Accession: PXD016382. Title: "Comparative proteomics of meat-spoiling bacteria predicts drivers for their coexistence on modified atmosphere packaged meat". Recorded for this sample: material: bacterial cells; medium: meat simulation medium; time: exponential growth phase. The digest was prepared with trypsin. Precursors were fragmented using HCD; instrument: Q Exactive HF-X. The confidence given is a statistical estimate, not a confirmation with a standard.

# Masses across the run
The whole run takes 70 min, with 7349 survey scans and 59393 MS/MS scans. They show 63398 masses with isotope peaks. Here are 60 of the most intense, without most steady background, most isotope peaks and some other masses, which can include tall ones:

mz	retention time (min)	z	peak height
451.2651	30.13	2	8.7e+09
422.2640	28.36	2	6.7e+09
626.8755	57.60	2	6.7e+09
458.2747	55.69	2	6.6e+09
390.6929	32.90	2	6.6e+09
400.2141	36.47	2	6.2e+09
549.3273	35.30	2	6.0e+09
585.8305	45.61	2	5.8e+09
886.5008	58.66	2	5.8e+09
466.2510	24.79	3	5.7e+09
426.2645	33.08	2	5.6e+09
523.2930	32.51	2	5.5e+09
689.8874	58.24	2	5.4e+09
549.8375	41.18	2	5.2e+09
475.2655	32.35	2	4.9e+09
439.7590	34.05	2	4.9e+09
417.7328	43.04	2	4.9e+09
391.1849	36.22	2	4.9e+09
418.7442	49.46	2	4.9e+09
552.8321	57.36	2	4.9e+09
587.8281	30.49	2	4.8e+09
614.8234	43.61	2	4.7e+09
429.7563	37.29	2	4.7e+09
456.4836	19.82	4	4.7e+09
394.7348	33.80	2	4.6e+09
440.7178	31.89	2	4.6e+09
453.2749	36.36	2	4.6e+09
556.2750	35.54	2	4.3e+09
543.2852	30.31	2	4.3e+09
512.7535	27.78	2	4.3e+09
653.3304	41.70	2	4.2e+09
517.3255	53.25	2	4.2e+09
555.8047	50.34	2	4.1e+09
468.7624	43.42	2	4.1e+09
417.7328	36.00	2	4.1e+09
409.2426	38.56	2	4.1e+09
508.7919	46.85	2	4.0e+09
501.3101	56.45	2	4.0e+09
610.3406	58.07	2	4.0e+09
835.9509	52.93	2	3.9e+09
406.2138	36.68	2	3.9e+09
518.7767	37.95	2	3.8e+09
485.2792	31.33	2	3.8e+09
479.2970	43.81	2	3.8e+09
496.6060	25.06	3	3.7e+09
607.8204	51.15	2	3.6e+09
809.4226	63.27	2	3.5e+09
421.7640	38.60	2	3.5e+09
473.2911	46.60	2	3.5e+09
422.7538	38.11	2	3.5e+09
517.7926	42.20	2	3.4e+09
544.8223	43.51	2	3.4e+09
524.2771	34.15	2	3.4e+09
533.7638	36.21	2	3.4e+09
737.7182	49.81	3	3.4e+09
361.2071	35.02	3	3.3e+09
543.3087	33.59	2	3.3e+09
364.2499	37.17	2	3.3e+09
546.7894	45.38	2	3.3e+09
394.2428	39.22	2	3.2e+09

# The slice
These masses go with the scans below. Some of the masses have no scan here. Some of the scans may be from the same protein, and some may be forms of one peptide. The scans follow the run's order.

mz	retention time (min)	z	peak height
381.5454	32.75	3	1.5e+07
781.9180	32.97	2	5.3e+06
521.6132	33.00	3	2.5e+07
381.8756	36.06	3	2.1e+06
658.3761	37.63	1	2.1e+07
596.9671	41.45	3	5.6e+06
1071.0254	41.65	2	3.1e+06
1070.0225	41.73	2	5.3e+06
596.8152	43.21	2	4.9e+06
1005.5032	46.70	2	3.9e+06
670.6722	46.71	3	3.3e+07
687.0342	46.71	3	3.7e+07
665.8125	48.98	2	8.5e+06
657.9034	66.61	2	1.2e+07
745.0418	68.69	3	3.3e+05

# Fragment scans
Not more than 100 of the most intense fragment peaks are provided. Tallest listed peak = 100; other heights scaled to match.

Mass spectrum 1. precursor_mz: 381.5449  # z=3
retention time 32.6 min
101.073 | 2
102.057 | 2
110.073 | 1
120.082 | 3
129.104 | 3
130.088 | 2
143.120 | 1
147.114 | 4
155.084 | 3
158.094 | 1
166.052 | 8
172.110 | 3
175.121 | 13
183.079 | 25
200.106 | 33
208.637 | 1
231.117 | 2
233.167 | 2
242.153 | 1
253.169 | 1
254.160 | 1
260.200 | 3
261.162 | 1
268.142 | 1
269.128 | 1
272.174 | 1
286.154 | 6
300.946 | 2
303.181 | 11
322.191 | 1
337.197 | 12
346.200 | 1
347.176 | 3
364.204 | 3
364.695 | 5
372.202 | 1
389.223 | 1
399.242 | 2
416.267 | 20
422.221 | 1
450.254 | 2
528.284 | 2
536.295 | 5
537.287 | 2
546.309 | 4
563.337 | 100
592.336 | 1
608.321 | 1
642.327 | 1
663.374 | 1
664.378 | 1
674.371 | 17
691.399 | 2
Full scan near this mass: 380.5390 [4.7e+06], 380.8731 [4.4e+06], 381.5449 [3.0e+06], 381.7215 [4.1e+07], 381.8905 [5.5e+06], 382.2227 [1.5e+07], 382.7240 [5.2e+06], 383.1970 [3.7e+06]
Fragment assignments: 175.121 = y1 | 303.181 = y2 | 450.254 = y3 | 537.287 = y4 | 608.321 = y5 | 422.221 = b4 | 158.094 = y1-NH3 | 286.154 = y2-NH3 | 101.073 = imm. Q | 110.073 = imm. H | 120.082 = imm. F
Potential peptides:
1) IHNGIASFQR - 99%
Source protein: DUF2207 domain-containing protein (C122C_1398, A0ABP2B750)

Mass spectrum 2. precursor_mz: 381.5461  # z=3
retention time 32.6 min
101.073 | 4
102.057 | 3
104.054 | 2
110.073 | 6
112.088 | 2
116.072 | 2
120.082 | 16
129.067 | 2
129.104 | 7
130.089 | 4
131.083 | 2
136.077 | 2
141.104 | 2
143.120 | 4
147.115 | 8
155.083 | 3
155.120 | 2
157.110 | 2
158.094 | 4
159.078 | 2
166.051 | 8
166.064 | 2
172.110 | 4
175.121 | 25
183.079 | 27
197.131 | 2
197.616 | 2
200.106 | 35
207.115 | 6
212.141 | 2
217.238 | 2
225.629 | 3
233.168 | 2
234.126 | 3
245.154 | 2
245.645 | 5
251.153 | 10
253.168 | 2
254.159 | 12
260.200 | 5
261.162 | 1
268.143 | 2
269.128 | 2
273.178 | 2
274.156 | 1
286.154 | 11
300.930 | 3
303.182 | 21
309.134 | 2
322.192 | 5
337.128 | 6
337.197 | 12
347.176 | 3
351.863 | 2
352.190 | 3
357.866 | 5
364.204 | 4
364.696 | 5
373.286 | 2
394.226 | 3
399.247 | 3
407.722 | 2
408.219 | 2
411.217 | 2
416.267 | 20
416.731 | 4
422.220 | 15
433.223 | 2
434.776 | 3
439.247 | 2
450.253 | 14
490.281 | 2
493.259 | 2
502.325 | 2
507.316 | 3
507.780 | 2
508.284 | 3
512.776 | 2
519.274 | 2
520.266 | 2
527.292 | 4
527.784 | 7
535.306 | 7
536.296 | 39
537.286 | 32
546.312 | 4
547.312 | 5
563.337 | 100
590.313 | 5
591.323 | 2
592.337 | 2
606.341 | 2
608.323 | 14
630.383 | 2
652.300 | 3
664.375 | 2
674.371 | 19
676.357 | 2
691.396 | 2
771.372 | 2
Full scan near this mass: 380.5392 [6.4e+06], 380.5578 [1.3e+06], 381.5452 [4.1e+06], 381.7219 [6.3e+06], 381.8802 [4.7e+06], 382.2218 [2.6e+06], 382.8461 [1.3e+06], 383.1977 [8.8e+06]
Same precursor as scan 1 and at about the same time. The peaks in common include that scan's b4, y1, y2, y3, y4 and y5.
Fragment assignments: 175.121 = y1 | 303.182 = y2 | 450.253 = y3 | 225.629 = y3++ | 537.286 = y4 | 608.323 = y5 | 251.153 = b2 | 422.220 = b4 | 535.306 = b5 | 606.341 = b6 | 157.110 = y1-H2O | 158.094 = y1-NH3 | 286.154 = y2-NH3 | 433.223 = y3-NH3 | 519.274 = y4-H2O | 590.313 = y5-H2O | 394.226 = a4 | 309.134 = int. HNG | 101.073 = imm. Q | 110.073 = imm. H | 112.088 = imm. R-NH3 | 120.082 = imm. F
Potential peptides:
1) IHNGIASFQR - 99%
Source protein: DUF2207 domain-containing protein (C122C_1398, A0ABP2B750)

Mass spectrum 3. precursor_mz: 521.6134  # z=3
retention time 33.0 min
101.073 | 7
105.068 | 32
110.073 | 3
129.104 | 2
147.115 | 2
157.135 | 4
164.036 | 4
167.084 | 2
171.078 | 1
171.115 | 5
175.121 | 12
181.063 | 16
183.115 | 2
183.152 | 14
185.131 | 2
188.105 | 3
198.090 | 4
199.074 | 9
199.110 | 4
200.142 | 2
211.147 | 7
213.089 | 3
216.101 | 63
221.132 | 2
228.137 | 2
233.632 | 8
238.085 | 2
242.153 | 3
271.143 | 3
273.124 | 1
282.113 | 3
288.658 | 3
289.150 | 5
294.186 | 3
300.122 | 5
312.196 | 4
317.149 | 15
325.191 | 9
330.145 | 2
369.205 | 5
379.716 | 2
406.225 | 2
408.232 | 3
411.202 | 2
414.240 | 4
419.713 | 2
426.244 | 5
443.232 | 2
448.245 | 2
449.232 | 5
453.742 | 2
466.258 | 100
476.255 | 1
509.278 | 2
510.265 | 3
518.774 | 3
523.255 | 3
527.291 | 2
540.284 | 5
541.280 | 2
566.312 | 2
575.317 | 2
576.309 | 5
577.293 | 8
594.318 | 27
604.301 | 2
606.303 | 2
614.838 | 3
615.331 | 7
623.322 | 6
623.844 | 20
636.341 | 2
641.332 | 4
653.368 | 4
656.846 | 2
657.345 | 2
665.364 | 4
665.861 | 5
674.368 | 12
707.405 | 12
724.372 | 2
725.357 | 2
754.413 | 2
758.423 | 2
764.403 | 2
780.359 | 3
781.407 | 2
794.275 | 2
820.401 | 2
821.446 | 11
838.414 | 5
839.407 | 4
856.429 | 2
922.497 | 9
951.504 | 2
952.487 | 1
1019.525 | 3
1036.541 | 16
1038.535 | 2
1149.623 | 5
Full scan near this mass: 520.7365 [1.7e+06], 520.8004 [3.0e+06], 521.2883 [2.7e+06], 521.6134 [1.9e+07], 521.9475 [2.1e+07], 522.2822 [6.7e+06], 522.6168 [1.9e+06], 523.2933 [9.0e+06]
Fragment assignments: 175.121 = y1 | 369.205 = y3 | 466.258 = y4 | 233.632 = y4++ | 594.318 = y5 | 707.405 = y6 | 821.446 = y7 | 922.497 = y8 | 1036.541 = y9 | 518.774 = y9++ | 1149.623 = y10 | 575.317 = y10++ | 623.844 = y11++ | 674.368 = y12++ | 216.101 = b2 | 317.149 = b3 | 527.291 = b5 | 641.332 = b6 | 856.429 = b8 | 448.245 = y4-H2O | 449.232 = y4-NH3 | 577.293 = y5-NH3 | 566.312 = y10-H2O++ | 614.838 = y11-H2O++ | 615.331 = y11-NH3++ | 665.364 = y12-H2O++ | 665.861 = y12-NH3++ | 198.090 = b2-H2O | 199.074 = b2-NH3 | 300.122 = b3-NH3 | 509.278 = b5-H2O | 510.265 = b5-NH3 | 623.322 = b6-H2O | 724.372 = b7-H2O | 725.357 = b7-NH3 | 838.414 = b8-H2O | 839.407 = b8-NH3 | 951.504 = b9-H2O | 952.487 = b9-NH3 | 188.105 = a2 | 289.150 = a3 | 171.115 = int. TP-CO | 183.152 = int. PL-CO | 199.110 = int. TP | 200.142 = int. LN-CO | 211.147 = int. PL | 228.137 = int. LN | 242.153 = int. IQ | 294.186 = int. TPL-H2O | 312.196 = int. TPL | 325.191 = int. PLN | 330.145 = int. NTN | 443.232 = int. LNTN | 540.284 = int. PLNTN | 653.368 = int. PLNTNI | 101.073 = imm. Q | 110.073 = imm. H
Potential peptides:
1) SQTPLNTNIQPGHR - 99%
Source protein: DUF2207 domain-containing protein (C122C_1398, A0ABP2B750)

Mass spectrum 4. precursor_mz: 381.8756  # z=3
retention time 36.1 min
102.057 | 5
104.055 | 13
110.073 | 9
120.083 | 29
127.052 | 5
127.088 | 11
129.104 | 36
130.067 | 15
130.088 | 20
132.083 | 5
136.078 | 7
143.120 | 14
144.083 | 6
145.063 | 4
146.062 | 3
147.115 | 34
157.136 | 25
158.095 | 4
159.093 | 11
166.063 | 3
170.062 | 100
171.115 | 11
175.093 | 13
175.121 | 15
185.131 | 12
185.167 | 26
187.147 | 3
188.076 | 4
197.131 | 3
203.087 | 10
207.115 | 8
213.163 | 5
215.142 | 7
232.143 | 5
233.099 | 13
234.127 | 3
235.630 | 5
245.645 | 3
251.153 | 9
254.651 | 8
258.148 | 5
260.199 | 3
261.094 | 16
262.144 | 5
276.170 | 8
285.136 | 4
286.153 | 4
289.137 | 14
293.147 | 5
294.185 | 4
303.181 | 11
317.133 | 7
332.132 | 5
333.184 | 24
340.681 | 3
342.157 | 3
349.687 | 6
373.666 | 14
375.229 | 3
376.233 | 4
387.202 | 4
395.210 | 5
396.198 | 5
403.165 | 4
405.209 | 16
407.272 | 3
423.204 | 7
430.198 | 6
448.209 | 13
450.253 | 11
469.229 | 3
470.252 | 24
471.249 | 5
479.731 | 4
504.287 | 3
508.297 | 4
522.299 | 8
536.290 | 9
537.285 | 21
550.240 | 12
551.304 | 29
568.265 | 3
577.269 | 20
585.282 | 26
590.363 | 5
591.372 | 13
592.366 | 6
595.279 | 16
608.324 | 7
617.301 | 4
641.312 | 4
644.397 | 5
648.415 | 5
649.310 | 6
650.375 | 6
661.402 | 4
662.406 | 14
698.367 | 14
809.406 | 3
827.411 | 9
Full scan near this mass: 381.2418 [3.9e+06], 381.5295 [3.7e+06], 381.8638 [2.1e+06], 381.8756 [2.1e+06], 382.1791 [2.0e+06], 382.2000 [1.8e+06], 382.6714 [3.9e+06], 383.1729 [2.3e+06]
Relative to scan 2, the neutral mass is about 0.99 Da heavier. Recurring here: that scan's b2, y1, y2, y3, y4 and y5. Moved by the same mass: scan 2's b4 to 423.204, b5 to 536.290.
Fragment assignments: 175.121 = y1 | 303.181 = y2 | 450.253 = y3 | 537.285 = y4 | 608.324 = y5 | 251.153 = b2 | 423.204 = b4 | 536.290 = b5 | 158.095 = y1-NH3 | 286.153 = y2-NH3 | 395.210 = a4 | 508.297 = a5 | 110.073 = imm. H | 120.083 = imm. F
Potential peptides:
1) IHN[Deamidated]GIASFQR - 85%
2) anything else - 15%
Source protein: DUF2207 domain-containing protein (C122C_1398, A0ABP2B750)

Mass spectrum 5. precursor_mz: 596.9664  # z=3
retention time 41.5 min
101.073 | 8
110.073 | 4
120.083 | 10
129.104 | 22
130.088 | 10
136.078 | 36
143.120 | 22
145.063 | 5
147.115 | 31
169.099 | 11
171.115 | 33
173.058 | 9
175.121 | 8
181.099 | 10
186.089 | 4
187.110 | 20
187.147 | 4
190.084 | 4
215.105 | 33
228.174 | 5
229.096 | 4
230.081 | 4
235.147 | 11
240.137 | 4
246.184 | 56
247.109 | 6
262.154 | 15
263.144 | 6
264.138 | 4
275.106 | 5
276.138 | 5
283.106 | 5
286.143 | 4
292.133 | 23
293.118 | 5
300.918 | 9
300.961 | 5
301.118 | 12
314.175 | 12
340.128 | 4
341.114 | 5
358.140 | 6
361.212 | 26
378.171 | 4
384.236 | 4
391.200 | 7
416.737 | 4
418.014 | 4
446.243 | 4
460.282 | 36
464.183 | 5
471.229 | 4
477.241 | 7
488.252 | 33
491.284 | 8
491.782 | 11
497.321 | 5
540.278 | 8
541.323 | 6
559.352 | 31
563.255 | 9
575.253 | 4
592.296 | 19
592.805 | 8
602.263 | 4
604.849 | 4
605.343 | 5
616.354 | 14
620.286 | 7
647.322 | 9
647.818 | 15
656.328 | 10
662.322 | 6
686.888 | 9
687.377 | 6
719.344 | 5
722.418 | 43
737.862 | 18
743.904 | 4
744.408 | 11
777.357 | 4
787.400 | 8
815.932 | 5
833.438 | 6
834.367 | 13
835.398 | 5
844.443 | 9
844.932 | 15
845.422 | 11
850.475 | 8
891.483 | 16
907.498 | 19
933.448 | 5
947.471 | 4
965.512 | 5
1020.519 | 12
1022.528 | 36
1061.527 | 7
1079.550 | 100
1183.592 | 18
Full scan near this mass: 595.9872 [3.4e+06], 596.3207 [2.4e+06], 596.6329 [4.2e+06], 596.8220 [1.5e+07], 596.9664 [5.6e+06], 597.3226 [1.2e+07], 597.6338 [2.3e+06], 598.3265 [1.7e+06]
Fragment assignments: 175.121 = y1 | 262.154 = y2 | 391.200 = y3 | 488.252 = y4 | 616.354 = y5 | 744.408 = y6 | 891.483 = y7 | 446.243 = y7++ | 1020.519 = y8 | 1183.592 = y9 | 592.296 = y9++ | 656.328 = y10++ | 737.862 = y11++ | 787.400 = y12++ | 215.105 = b2 | 314.175 = b3 | 477.241 = b4 | 471.229 = y4-NH3 | 647.322 = y10-H2O++ | 647.818 = y10-NH3++ | 187.110 = a2 | 378.171 = int. DVY | 101.073 = imm. Q | 120.083 = imm. F | 136.078 = imm. Y
Potential peptides:
1) VDVYQYEFQKPESR as its M+1 isotope - 99%
Source protein: DUF2207 domain-containing protein (C122C_1398, A0ABP2B750)

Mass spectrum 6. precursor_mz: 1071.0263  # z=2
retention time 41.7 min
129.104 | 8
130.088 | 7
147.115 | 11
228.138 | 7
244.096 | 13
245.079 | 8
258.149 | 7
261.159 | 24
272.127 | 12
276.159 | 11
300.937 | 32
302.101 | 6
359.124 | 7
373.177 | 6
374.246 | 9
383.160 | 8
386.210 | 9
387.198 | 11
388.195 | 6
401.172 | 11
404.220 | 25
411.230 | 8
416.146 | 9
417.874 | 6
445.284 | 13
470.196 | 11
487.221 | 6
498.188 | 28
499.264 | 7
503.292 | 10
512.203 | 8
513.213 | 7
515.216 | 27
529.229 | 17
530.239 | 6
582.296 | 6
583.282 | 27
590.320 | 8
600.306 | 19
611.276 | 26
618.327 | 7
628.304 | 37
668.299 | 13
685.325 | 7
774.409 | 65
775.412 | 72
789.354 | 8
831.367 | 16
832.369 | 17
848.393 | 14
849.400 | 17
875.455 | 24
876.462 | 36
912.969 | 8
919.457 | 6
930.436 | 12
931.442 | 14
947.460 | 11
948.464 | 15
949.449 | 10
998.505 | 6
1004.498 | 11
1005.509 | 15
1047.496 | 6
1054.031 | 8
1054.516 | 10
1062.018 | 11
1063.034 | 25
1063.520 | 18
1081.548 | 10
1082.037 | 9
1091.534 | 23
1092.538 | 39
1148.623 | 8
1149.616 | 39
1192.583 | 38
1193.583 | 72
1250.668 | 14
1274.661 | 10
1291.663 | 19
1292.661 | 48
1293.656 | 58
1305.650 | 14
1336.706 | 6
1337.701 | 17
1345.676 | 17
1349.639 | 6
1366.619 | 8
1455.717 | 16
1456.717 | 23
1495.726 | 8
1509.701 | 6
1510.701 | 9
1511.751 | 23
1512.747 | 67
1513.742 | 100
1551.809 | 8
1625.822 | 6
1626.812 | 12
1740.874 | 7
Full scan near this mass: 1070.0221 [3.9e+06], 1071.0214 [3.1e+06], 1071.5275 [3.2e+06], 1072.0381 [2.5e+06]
Fragment assignments: 147.115 = y1 | 276.159 = y2 | 404.220 = y3 | 503.292 = y4 | 590.320 = y5 | 774.409 = y7 | 875.455 = y8 | 1004.498 = y9 | 1091.534 = y10 | 1192.583 = y11 | 1291.663 = y12 | 1511.751 = y14 | 272.127 = b3 | 401.172 = b4 | 515.216 = b5 | 628.304 = b6 | 685.325 = b7 | 848.393 = b8 | 947.460 = b9 | 130.088 = y1-NH3 | 258.149 = y2-H2O | 386.210 = y3-H2O | 387.198 = y3-NH3 | 383.160 = b4-H2O | 498.188 = b5-NH3 | 611.276 = b6-NH3 | 668.299 = b7-NH3 | 831.367 = b8-NH3 | 930.436 = b9-NH3 | 129.104 = a2 | 373.177 = a4 | 487.221 = a5 | 600.306 = a6 | 302.101 = int. GDE | 359.124 = int. DEN | 416.146 = int. GDEN | 775.412 = y7 M+1 | 832.369 = b8-NH3 M+1 | 849.400 = b8 M+1 | 876.462 = y8 M+1 | 931.442 = b9-NH3 M+1 | 948.464 = b9 M+1 | 1005.509 = y9 M+1 | 1092.538 = y10 M+1 | 1193.583 = y11 M+1 | 1292.661 = y12 M+1 | 1293.656 = y12 M+2 | 1512.747 = y14 M+1 | 1513.742 = y14 M+2
Potential peptides:
1) VGDENIGYVTSETPSSVQEK as its M+2 isotope - 99%
Source protein: DUF2207 domain-containing protein (C122C_1398, A0ABP2B750)

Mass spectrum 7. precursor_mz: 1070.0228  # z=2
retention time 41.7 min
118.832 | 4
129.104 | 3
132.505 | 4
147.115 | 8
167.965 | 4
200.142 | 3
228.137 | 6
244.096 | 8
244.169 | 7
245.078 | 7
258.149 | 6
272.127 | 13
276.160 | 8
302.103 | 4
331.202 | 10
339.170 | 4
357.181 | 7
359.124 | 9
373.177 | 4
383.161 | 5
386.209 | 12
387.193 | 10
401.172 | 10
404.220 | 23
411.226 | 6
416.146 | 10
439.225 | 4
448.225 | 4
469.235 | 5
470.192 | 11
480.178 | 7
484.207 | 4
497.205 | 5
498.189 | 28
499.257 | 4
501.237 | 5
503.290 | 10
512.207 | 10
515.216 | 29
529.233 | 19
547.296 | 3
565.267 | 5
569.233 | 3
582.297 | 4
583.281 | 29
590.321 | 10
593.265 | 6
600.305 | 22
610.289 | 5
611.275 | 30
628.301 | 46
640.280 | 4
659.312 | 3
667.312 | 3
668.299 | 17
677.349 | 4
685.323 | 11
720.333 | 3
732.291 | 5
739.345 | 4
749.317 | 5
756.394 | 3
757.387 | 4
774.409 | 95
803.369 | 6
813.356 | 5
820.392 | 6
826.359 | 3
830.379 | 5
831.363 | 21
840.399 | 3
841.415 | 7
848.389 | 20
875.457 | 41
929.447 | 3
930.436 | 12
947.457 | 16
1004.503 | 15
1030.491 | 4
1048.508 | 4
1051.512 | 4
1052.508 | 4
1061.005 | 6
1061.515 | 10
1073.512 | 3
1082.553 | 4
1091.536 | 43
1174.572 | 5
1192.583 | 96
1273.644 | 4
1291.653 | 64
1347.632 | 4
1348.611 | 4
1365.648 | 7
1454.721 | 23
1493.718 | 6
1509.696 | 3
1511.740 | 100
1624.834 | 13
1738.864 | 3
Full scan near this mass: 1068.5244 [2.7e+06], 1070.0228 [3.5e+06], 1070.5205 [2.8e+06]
Fragment assignments: 147.115 = y1 | 276.160 = y2 | 404.220 = y3 | 503.290 = y4 | 590.321 = y5 | 677.349 = y6 | 774.409 = y7 | 875.457 = y8 | 1004.503 = y9 | 1091.536 = y10 | 1192.583 = y11 | 1291.653 = y12 | 1454.721 = y13 | 1511.740 = y14 | 1624.834 = y15 | 1738.864 = y16 | 272.127 = b3 | 401.172 = b4 | 515.216 = b5 | 628.301 = b6 | 685.323 = b7 | 848.389 = b8 | 947.457 = b9 | 1048.508 = b10 | 258.149 = y2-H2O | 386.209 = y3-H2O | 387.193 = y3-NH3 | 756.394 = y7-H2O | 757.387 = y7-NH3 | 1174.572 = y11-H2O | 1273.644 = y12-H2O | 1493.718 = y14-H2O | 383.161 = b4-H2O | 497.205 = b5-H2O | 498.189 = b5-NH3 | 610.289 = b6-H2O | 611.275 = b6-NH3 | 667.312 = b7-H2O | 668.299 = b7-NH3 | 830.379 = b8-H2O | 831.363 = b8-NH3 | 929.447 = b9-H2O | 930.436 = b9-NH3 | 1030.491 = b10-H2O | 1347.632 = b13-H2O | 1348.611 = b13-NH3 | 129.104 = a2 | 373.177 = a4 | 600.305 = a6 | 820.392 = a8 | 1061.515 = parent-NH3++ | 200.142 = int. NI-CO | 228.137 = int. NI | 244.096 = int. EN | 245.078 = int. DE | 302.103 = int. GDE | 339.170 = int. ENI-H2O | 357.181 = int. ENI | 359.124 = int. DEN | 416.146 = int. GDEN | 448.225 = int. NIGY | 499.257 = int. PSSVQ
Potential peptides:
1) VGDENIGYVTSETPSSVQEK - 99%
Source protein: DUF2207 domain-containing protein (C122C_1398, A0ABP2B750)

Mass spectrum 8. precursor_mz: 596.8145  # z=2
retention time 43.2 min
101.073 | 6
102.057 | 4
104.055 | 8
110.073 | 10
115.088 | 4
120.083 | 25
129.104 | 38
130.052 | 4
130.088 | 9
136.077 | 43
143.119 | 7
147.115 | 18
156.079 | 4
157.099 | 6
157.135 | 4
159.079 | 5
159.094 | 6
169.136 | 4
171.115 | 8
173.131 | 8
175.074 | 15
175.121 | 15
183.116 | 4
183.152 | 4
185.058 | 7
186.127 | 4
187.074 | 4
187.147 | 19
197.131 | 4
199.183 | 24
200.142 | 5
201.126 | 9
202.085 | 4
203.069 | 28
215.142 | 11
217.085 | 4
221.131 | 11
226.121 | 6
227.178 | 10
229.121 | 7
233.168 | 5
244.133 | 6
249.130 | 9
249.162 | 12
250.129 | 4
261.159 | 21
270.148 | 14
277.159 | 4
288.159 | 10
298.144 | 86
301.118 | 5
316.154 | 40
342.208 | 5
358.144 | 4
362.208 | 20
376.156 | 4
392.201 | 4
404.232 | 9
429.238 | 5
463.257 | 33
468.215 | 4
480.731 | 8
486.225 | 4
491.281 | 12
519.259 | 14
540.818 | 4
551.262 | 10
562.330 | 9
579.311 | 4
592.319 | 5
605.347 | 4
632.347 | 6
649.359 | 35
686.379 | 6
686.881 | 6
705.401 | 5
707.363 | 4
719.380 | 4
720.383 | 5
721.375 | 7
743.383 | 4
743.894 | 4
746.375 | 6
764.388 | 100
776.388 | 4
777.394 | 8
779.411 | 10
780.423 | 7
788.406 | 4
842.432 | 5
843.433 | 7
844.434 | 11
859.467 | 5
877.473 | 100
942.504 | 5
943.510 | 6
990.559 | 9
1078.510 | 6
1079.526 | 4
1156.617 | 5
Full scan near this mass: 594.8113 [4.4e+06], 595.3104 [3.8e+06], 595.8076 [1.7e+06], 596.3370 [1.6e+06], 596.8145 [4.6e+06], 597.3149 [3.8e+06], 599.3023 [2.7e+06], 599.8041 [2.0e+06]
Fragment assignments: 147.115 = y1 | 261.159 = y2 | 362.208 = y3 | 463.257 = y4 | 562.330 = y5 | 649.359 = y6 | 764.388 = y7 | 877.473 = y8 | 990.559 = y9 | 203.069 = b2 | 316.154 = b3 | 429.238 = b4 | 129.104 = y1-H2O | 130.088 = y1-NH3 | 244.133 = y2-NH3 | 746.375 = y7-H2O | 859.467 = y8-H2O | 185.058 = b2-H2O | 298.144 = b3-H2O | 175.074 = a2 | 288.159 = a3 | 173.131 = int. SI-CO | 183.116 = int. SI-H2O | 199.183 = int. II-CO | 201.126 = int. SI | 227.178 = int. II | 229.121 = int. ID | 342.208 = int. IID
Potential peptides:
1) DSIIDSVTTNK - 99%
Source protein: DUF2207 domain-containing protein (C122C_1398, A0ABP2B750)

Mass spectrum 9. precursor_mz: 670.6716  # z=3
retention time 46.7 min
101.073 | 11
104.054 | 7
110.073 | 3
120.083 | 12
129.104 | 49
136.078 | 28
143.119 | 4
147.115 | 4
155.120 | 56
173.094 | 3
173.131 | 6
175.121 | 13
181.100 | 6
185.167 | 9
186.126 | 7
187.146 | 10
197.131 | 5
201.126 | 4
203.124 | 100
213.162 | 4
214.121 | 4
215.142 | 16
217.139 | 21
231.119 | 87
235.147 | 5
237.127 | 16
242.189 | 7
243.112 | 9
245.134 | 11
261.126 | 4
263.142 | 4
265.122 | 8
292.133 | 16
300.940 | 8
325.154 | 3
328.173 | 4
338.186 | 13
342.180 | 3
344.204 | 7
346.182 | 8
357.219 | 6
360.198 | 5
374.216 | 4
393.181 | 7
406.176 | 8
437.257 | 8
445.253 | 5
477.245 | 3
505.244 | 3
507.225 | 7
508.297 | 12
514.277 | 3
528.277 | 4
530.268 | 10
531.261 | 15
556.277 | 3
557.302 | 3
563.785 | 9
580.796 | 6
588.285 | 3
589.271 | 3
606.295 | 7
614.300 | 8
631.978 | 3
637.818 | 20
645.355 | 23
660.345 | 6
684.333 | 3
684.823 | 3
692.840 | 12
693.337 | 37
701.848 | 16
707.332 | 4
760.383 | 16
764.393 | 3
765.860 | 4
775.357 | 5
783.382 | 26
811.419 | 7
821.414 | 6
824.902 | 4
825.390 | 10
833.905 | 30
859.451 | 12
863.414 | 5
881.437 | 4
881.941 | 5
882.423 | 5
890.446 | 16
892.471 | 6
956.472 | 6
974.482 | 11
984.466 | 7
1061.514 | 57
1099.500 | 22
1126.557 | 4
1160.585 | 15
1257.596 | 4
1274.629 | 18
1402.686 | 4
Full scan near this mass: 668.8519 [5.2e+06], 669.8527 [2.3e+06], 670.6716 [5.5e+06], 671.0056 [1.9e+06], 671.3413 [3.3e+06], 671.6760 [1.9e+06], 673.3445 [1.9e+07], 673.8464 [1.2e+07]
Fragment assignments: 175.121 = y1 | 338.186 = y2 | 437.257 = y3 | 508.297 = y4 | 645.355 = y5 | 760.383 = y6 | 859.451 = y7 | 974.482 = y8 | 1061.514 = y9 | 531.261 = y9++ | 1160.585 = y10 | 580.796 = y10++ | 1274.629 = y11 | 637.818 = y11++ | 1402.686 = y12 | 701.848 = y12++ | 783.382 = y13++ | 833.905 = y14++ | 890.446 = y15++ | 231.119 = b2 | 344.204 = b3 | 445.253 = b4 | 956.472 = y8-H2O | 1257.596 = y11-NH3 | 692.840 = y12-H2O++ | 693.337 = y12-NH3++ | 824.902 = y14-H2O++ | 825.390 = y14-NH3++ | 881.437 = y15-H2O++ | 881.941 = y15-NH3++ | 203.124 = a2 | 186.126 = int. NV-CO | 187.146 = int. IT-CO | 197.131 = int. IT-H2O | 214.121 = int. NV | 215.142 = int. IT | 217.139 = int. MI-CO | 235.147 = int. VY-CO | 237.127 = int. TY-CO | 243.112 = int. QN | 245.134 = int. MI | 263.142 = int. VY | 265.122 = int. TY | 292.133 = int. YQ | 328.173 = int. MIT-H2O | 342.180 = int. QNV | 346.182 = int. MIT | 393.181 = int. TYQ | 406.176 = int. YQN | 505.244 = int. YQNV | 507.225 = int. TYQN | 101.073 = imm. Q | 104.054 = imm. M | 110.073 = imm. H | 136.078 = imm. Y
Potential peptides:
1) VMITYQNVSDVDHAVYR - 99%
Source protein: DUF2207 domain-containing protein (C122C_1398, A0ABP2B750)

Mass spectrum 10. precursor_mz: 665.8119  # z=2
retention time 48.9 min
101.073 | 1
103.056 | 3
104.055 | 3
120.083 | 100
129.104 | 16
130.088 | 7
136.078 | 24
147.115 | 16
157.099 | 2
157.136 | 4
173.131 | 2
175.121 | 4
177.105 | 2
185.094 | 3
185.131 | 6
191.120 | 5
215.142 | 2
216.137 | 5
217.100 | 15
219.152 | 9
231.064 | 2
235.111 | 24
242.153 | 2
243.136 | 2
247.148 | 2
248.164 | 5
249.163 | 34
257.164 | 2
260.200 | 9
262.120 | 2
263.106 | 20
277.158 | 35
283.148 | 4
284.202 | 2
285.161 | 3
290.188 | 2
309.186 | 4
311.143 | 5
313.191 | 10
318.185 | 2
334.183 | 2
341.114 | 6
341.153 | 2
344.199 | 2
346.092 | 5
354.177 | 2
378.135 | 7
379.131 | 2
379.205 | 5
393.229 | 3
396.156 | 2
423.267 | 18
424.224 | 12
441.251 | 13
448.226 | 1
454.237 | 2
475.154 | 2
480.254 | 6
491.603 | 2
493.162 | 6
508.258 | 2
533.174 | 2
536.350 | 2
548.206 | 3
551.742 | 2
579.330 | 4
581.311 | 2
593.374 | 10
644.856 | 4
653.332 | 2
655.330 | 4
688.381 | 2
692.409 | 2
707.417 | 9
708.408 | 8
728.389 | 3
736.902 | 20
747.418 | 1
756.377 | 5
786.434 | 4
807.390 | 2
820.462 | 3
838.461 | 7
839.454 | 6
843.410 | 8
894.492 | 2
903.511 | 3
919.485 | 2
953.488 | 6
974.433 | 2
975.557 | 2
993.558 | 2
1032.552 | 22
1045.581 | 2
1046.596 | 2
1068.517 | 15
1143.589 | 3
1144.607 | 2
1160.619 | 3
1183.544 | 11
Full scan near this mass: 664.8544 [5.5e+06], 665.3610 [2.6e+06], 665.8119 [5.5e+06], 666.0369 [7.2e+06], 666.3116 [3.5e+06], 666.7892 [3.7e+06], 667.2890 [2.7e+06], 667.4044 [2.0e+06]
Fragment assignments: 147.115 = y1 | 260.200 = y2 | 423.267 = y3 | 536.350 = y4 | 593.374 = y5 | 707.417 = y6 | 838.461 = y7 | 953.488 = y8 | 1068.517 = y9 | 1183.544 = y10 | 263.106 = b2 | 378.135 = b3 | 493.162 = b4 | 129.104 = y1-H2O | 130.088 = y1-NH3 | 475.154 = b4-H2O | 235.111 = a2 | 231.064 = int. DD | 249.163 = int. IY-CO | 277.158 = int. IY | 285.161 = int. NGI | 346.092 = int. DDD | 448.226 = int. NGIY | 104.055 = imm. M | 120.083 = imm. F | 136.078 = imm. Y
Potential peptides:
1) FDDDMNGIYLK - 99%
Source protein: DUF2207 domain-containing protein (C122C_1398, A0ABP2B750)

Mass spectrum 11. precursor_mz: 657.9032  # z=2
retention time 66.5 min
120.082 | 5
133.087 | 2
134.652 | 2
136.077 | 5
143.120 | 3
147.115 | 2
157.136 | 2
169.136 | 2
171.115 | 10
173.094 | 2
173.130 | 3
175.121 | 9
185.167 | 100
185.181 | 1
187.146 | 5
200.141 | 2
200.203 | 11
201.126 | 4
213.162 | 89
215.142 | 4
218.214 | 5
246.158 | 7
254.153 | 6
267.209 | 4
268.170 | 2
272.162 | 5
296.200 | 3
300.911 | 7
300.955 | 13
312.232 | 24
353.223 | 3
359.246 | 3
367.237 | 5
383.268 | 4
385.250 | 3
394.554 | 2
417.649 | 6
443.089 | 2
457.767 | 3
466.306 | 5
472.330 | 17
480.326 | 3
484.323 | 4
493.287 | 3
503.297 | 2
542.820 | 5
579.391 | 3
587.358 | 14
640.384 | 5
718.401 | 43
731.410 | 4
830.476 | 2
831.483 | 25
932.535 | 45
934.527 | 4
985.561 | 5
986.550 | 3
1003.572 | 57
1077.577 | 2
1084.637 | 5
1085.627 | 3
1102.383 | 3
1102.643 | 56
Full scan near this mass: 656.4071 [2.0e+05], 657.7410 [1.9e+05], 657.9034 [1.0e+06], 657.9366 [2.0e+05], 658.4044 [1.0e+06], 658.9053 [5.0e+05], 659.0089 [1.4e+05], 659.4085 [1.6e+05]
Fragment assignments: 175.121 = y1 | 246.158 = y2 | 359.246 = y3 | 472.330 = y4 | 587.358 = y5 | 718.401 = y6 | 831.483 = y7 | 932.535 = y8 | 1003.572 = y9 | 1102.643 = y10 | 213.162 = b2 | 312.232 = b3 | 383.268 = b4 | 484.323 = b5 | 457.767 = y8-H2O++ | 985.561 = y9-H2O | 986.550 = y9-NH3 | 493.287 = y9-H2O++ | 1084.637 = y10-H2O | 542.820 = y10-H2O++ | 466.306 = b5-H2O | 579.391 = b6-H2O | 185.167 = a2 | 143.120 = int. VA-CO | 171.115 = int. VA | 173.094 = int. AT | 187.146 = int. TL-CO | 215.142 = int. TL | 254.153 = int. VAT-H2O | 272.162 = int. VAT | 385.250 = int. IVAT
Potential peptides:
1) VIVATLMDLIAR - 99%
Source protein: DUF2207 domain-containing protein (C122C_1398, A0ABP2B750)

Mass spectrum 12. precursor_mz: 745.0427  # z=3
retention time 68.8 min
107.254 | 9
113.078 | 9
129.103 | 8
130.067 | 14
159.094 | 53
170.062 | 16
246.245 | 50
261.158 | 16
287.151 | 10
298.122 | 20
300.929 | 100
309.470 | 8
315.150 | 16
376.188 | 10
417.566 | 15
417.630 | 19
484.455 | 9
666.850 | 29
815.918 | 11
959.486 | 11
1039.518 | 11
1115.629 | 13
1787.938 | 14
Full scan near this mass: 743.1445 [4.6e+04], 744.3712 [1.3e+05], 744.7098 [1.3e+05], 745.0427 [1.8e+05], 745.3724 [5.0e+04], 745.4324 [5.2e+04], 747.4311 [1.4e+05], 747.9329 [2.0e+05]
Fragment assignments: 261.158 = y2 | 376.188 = y3 | 1039.518 = y9 | 315.150 = b2 | 129.103 = y1-H2O | 298.122 = b2-NH3 | 287.151 = a2 | 159.094 = imm. W
Potential peptides:
1) WQWTGFAAMLHDIANLDNK as its M+2 isotope - 60%
2) anything else - 40%
Source protein: DUF2207 domain-containing protein (C122C_1398, A0ABP2B750), if the peptide is right

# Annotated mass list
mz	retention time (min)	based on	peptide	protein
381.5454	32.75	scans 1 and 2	IHNGIASFQR	DUF2207 domain-containing protein (A0ABP2B750)
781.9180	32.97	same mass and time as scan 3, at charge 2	SQTPLNTNIQPGHR	DUF2207 domain-containing protein (A0ABP2B750)
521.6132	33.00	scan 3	SQTPLNTNIQPGHR	DUF2207 domain-containing protein (A0ABP2B750)
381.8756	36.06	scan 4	IHN[Deamidated]GIASFQR	DUF2207 domain-containing protein (A0ABP2B750)
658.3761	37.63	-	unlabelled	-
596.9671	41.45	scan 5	VDVYQYEFQKPESR as its M+1 isotope	DUF2207 domain-containing protein (A0ABP2B750)
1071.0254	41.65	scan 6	VGDENIGYVTSETPSSVQEK as its M+2 isotope	DUF2207 domain-containing protein (A0ABP2B750)
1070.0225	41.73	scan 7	VGDENIGYVTSETPSSVQEK	DUF2207 domain-containing protein (A0ABP2B750)
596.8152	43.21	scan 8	DSIIDSVTTNK	DUF2207 domain-containing protein (A0ABP2B750)
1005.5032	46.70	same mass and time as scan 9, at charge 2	VMITYQNVSDVDHAVYR	DUF2207 domain-containing protein (A0ABP2B750)
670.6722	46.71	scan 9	VMITYQNVSDVDHAVYR	DUF2207 domain-containing protein (A0ABP2B750)
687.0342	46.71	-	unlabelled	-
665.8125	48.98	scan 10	FDDDMNGIYLK	DUF2207 domain-containing protein (A0ABP2B750)
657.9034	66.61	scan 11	VIVATLMDLIAR	DUF2207 domain-containing protein (A0ABP2B750)
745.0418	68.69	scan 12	WQWTGFAAMLHDIANLDNK as its M+2 isotope (uncertain)	DUF2207 domain-containing protein (A0ABP2B750), if the peptide is right

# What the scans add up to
- Scans 1, 2, 3, 4, 5, 6, 7, 8, 9, 10 and 11: 8 peptides of DUF2207 domain-containing protein (C122C_1398, A0ABP2B750). These scans cover residues 53-63, 100-119, 223-236, 329-340, 343-359, 383-396, 401-410 and 419-429 of its 614 residues. Scan 12 may belong here too.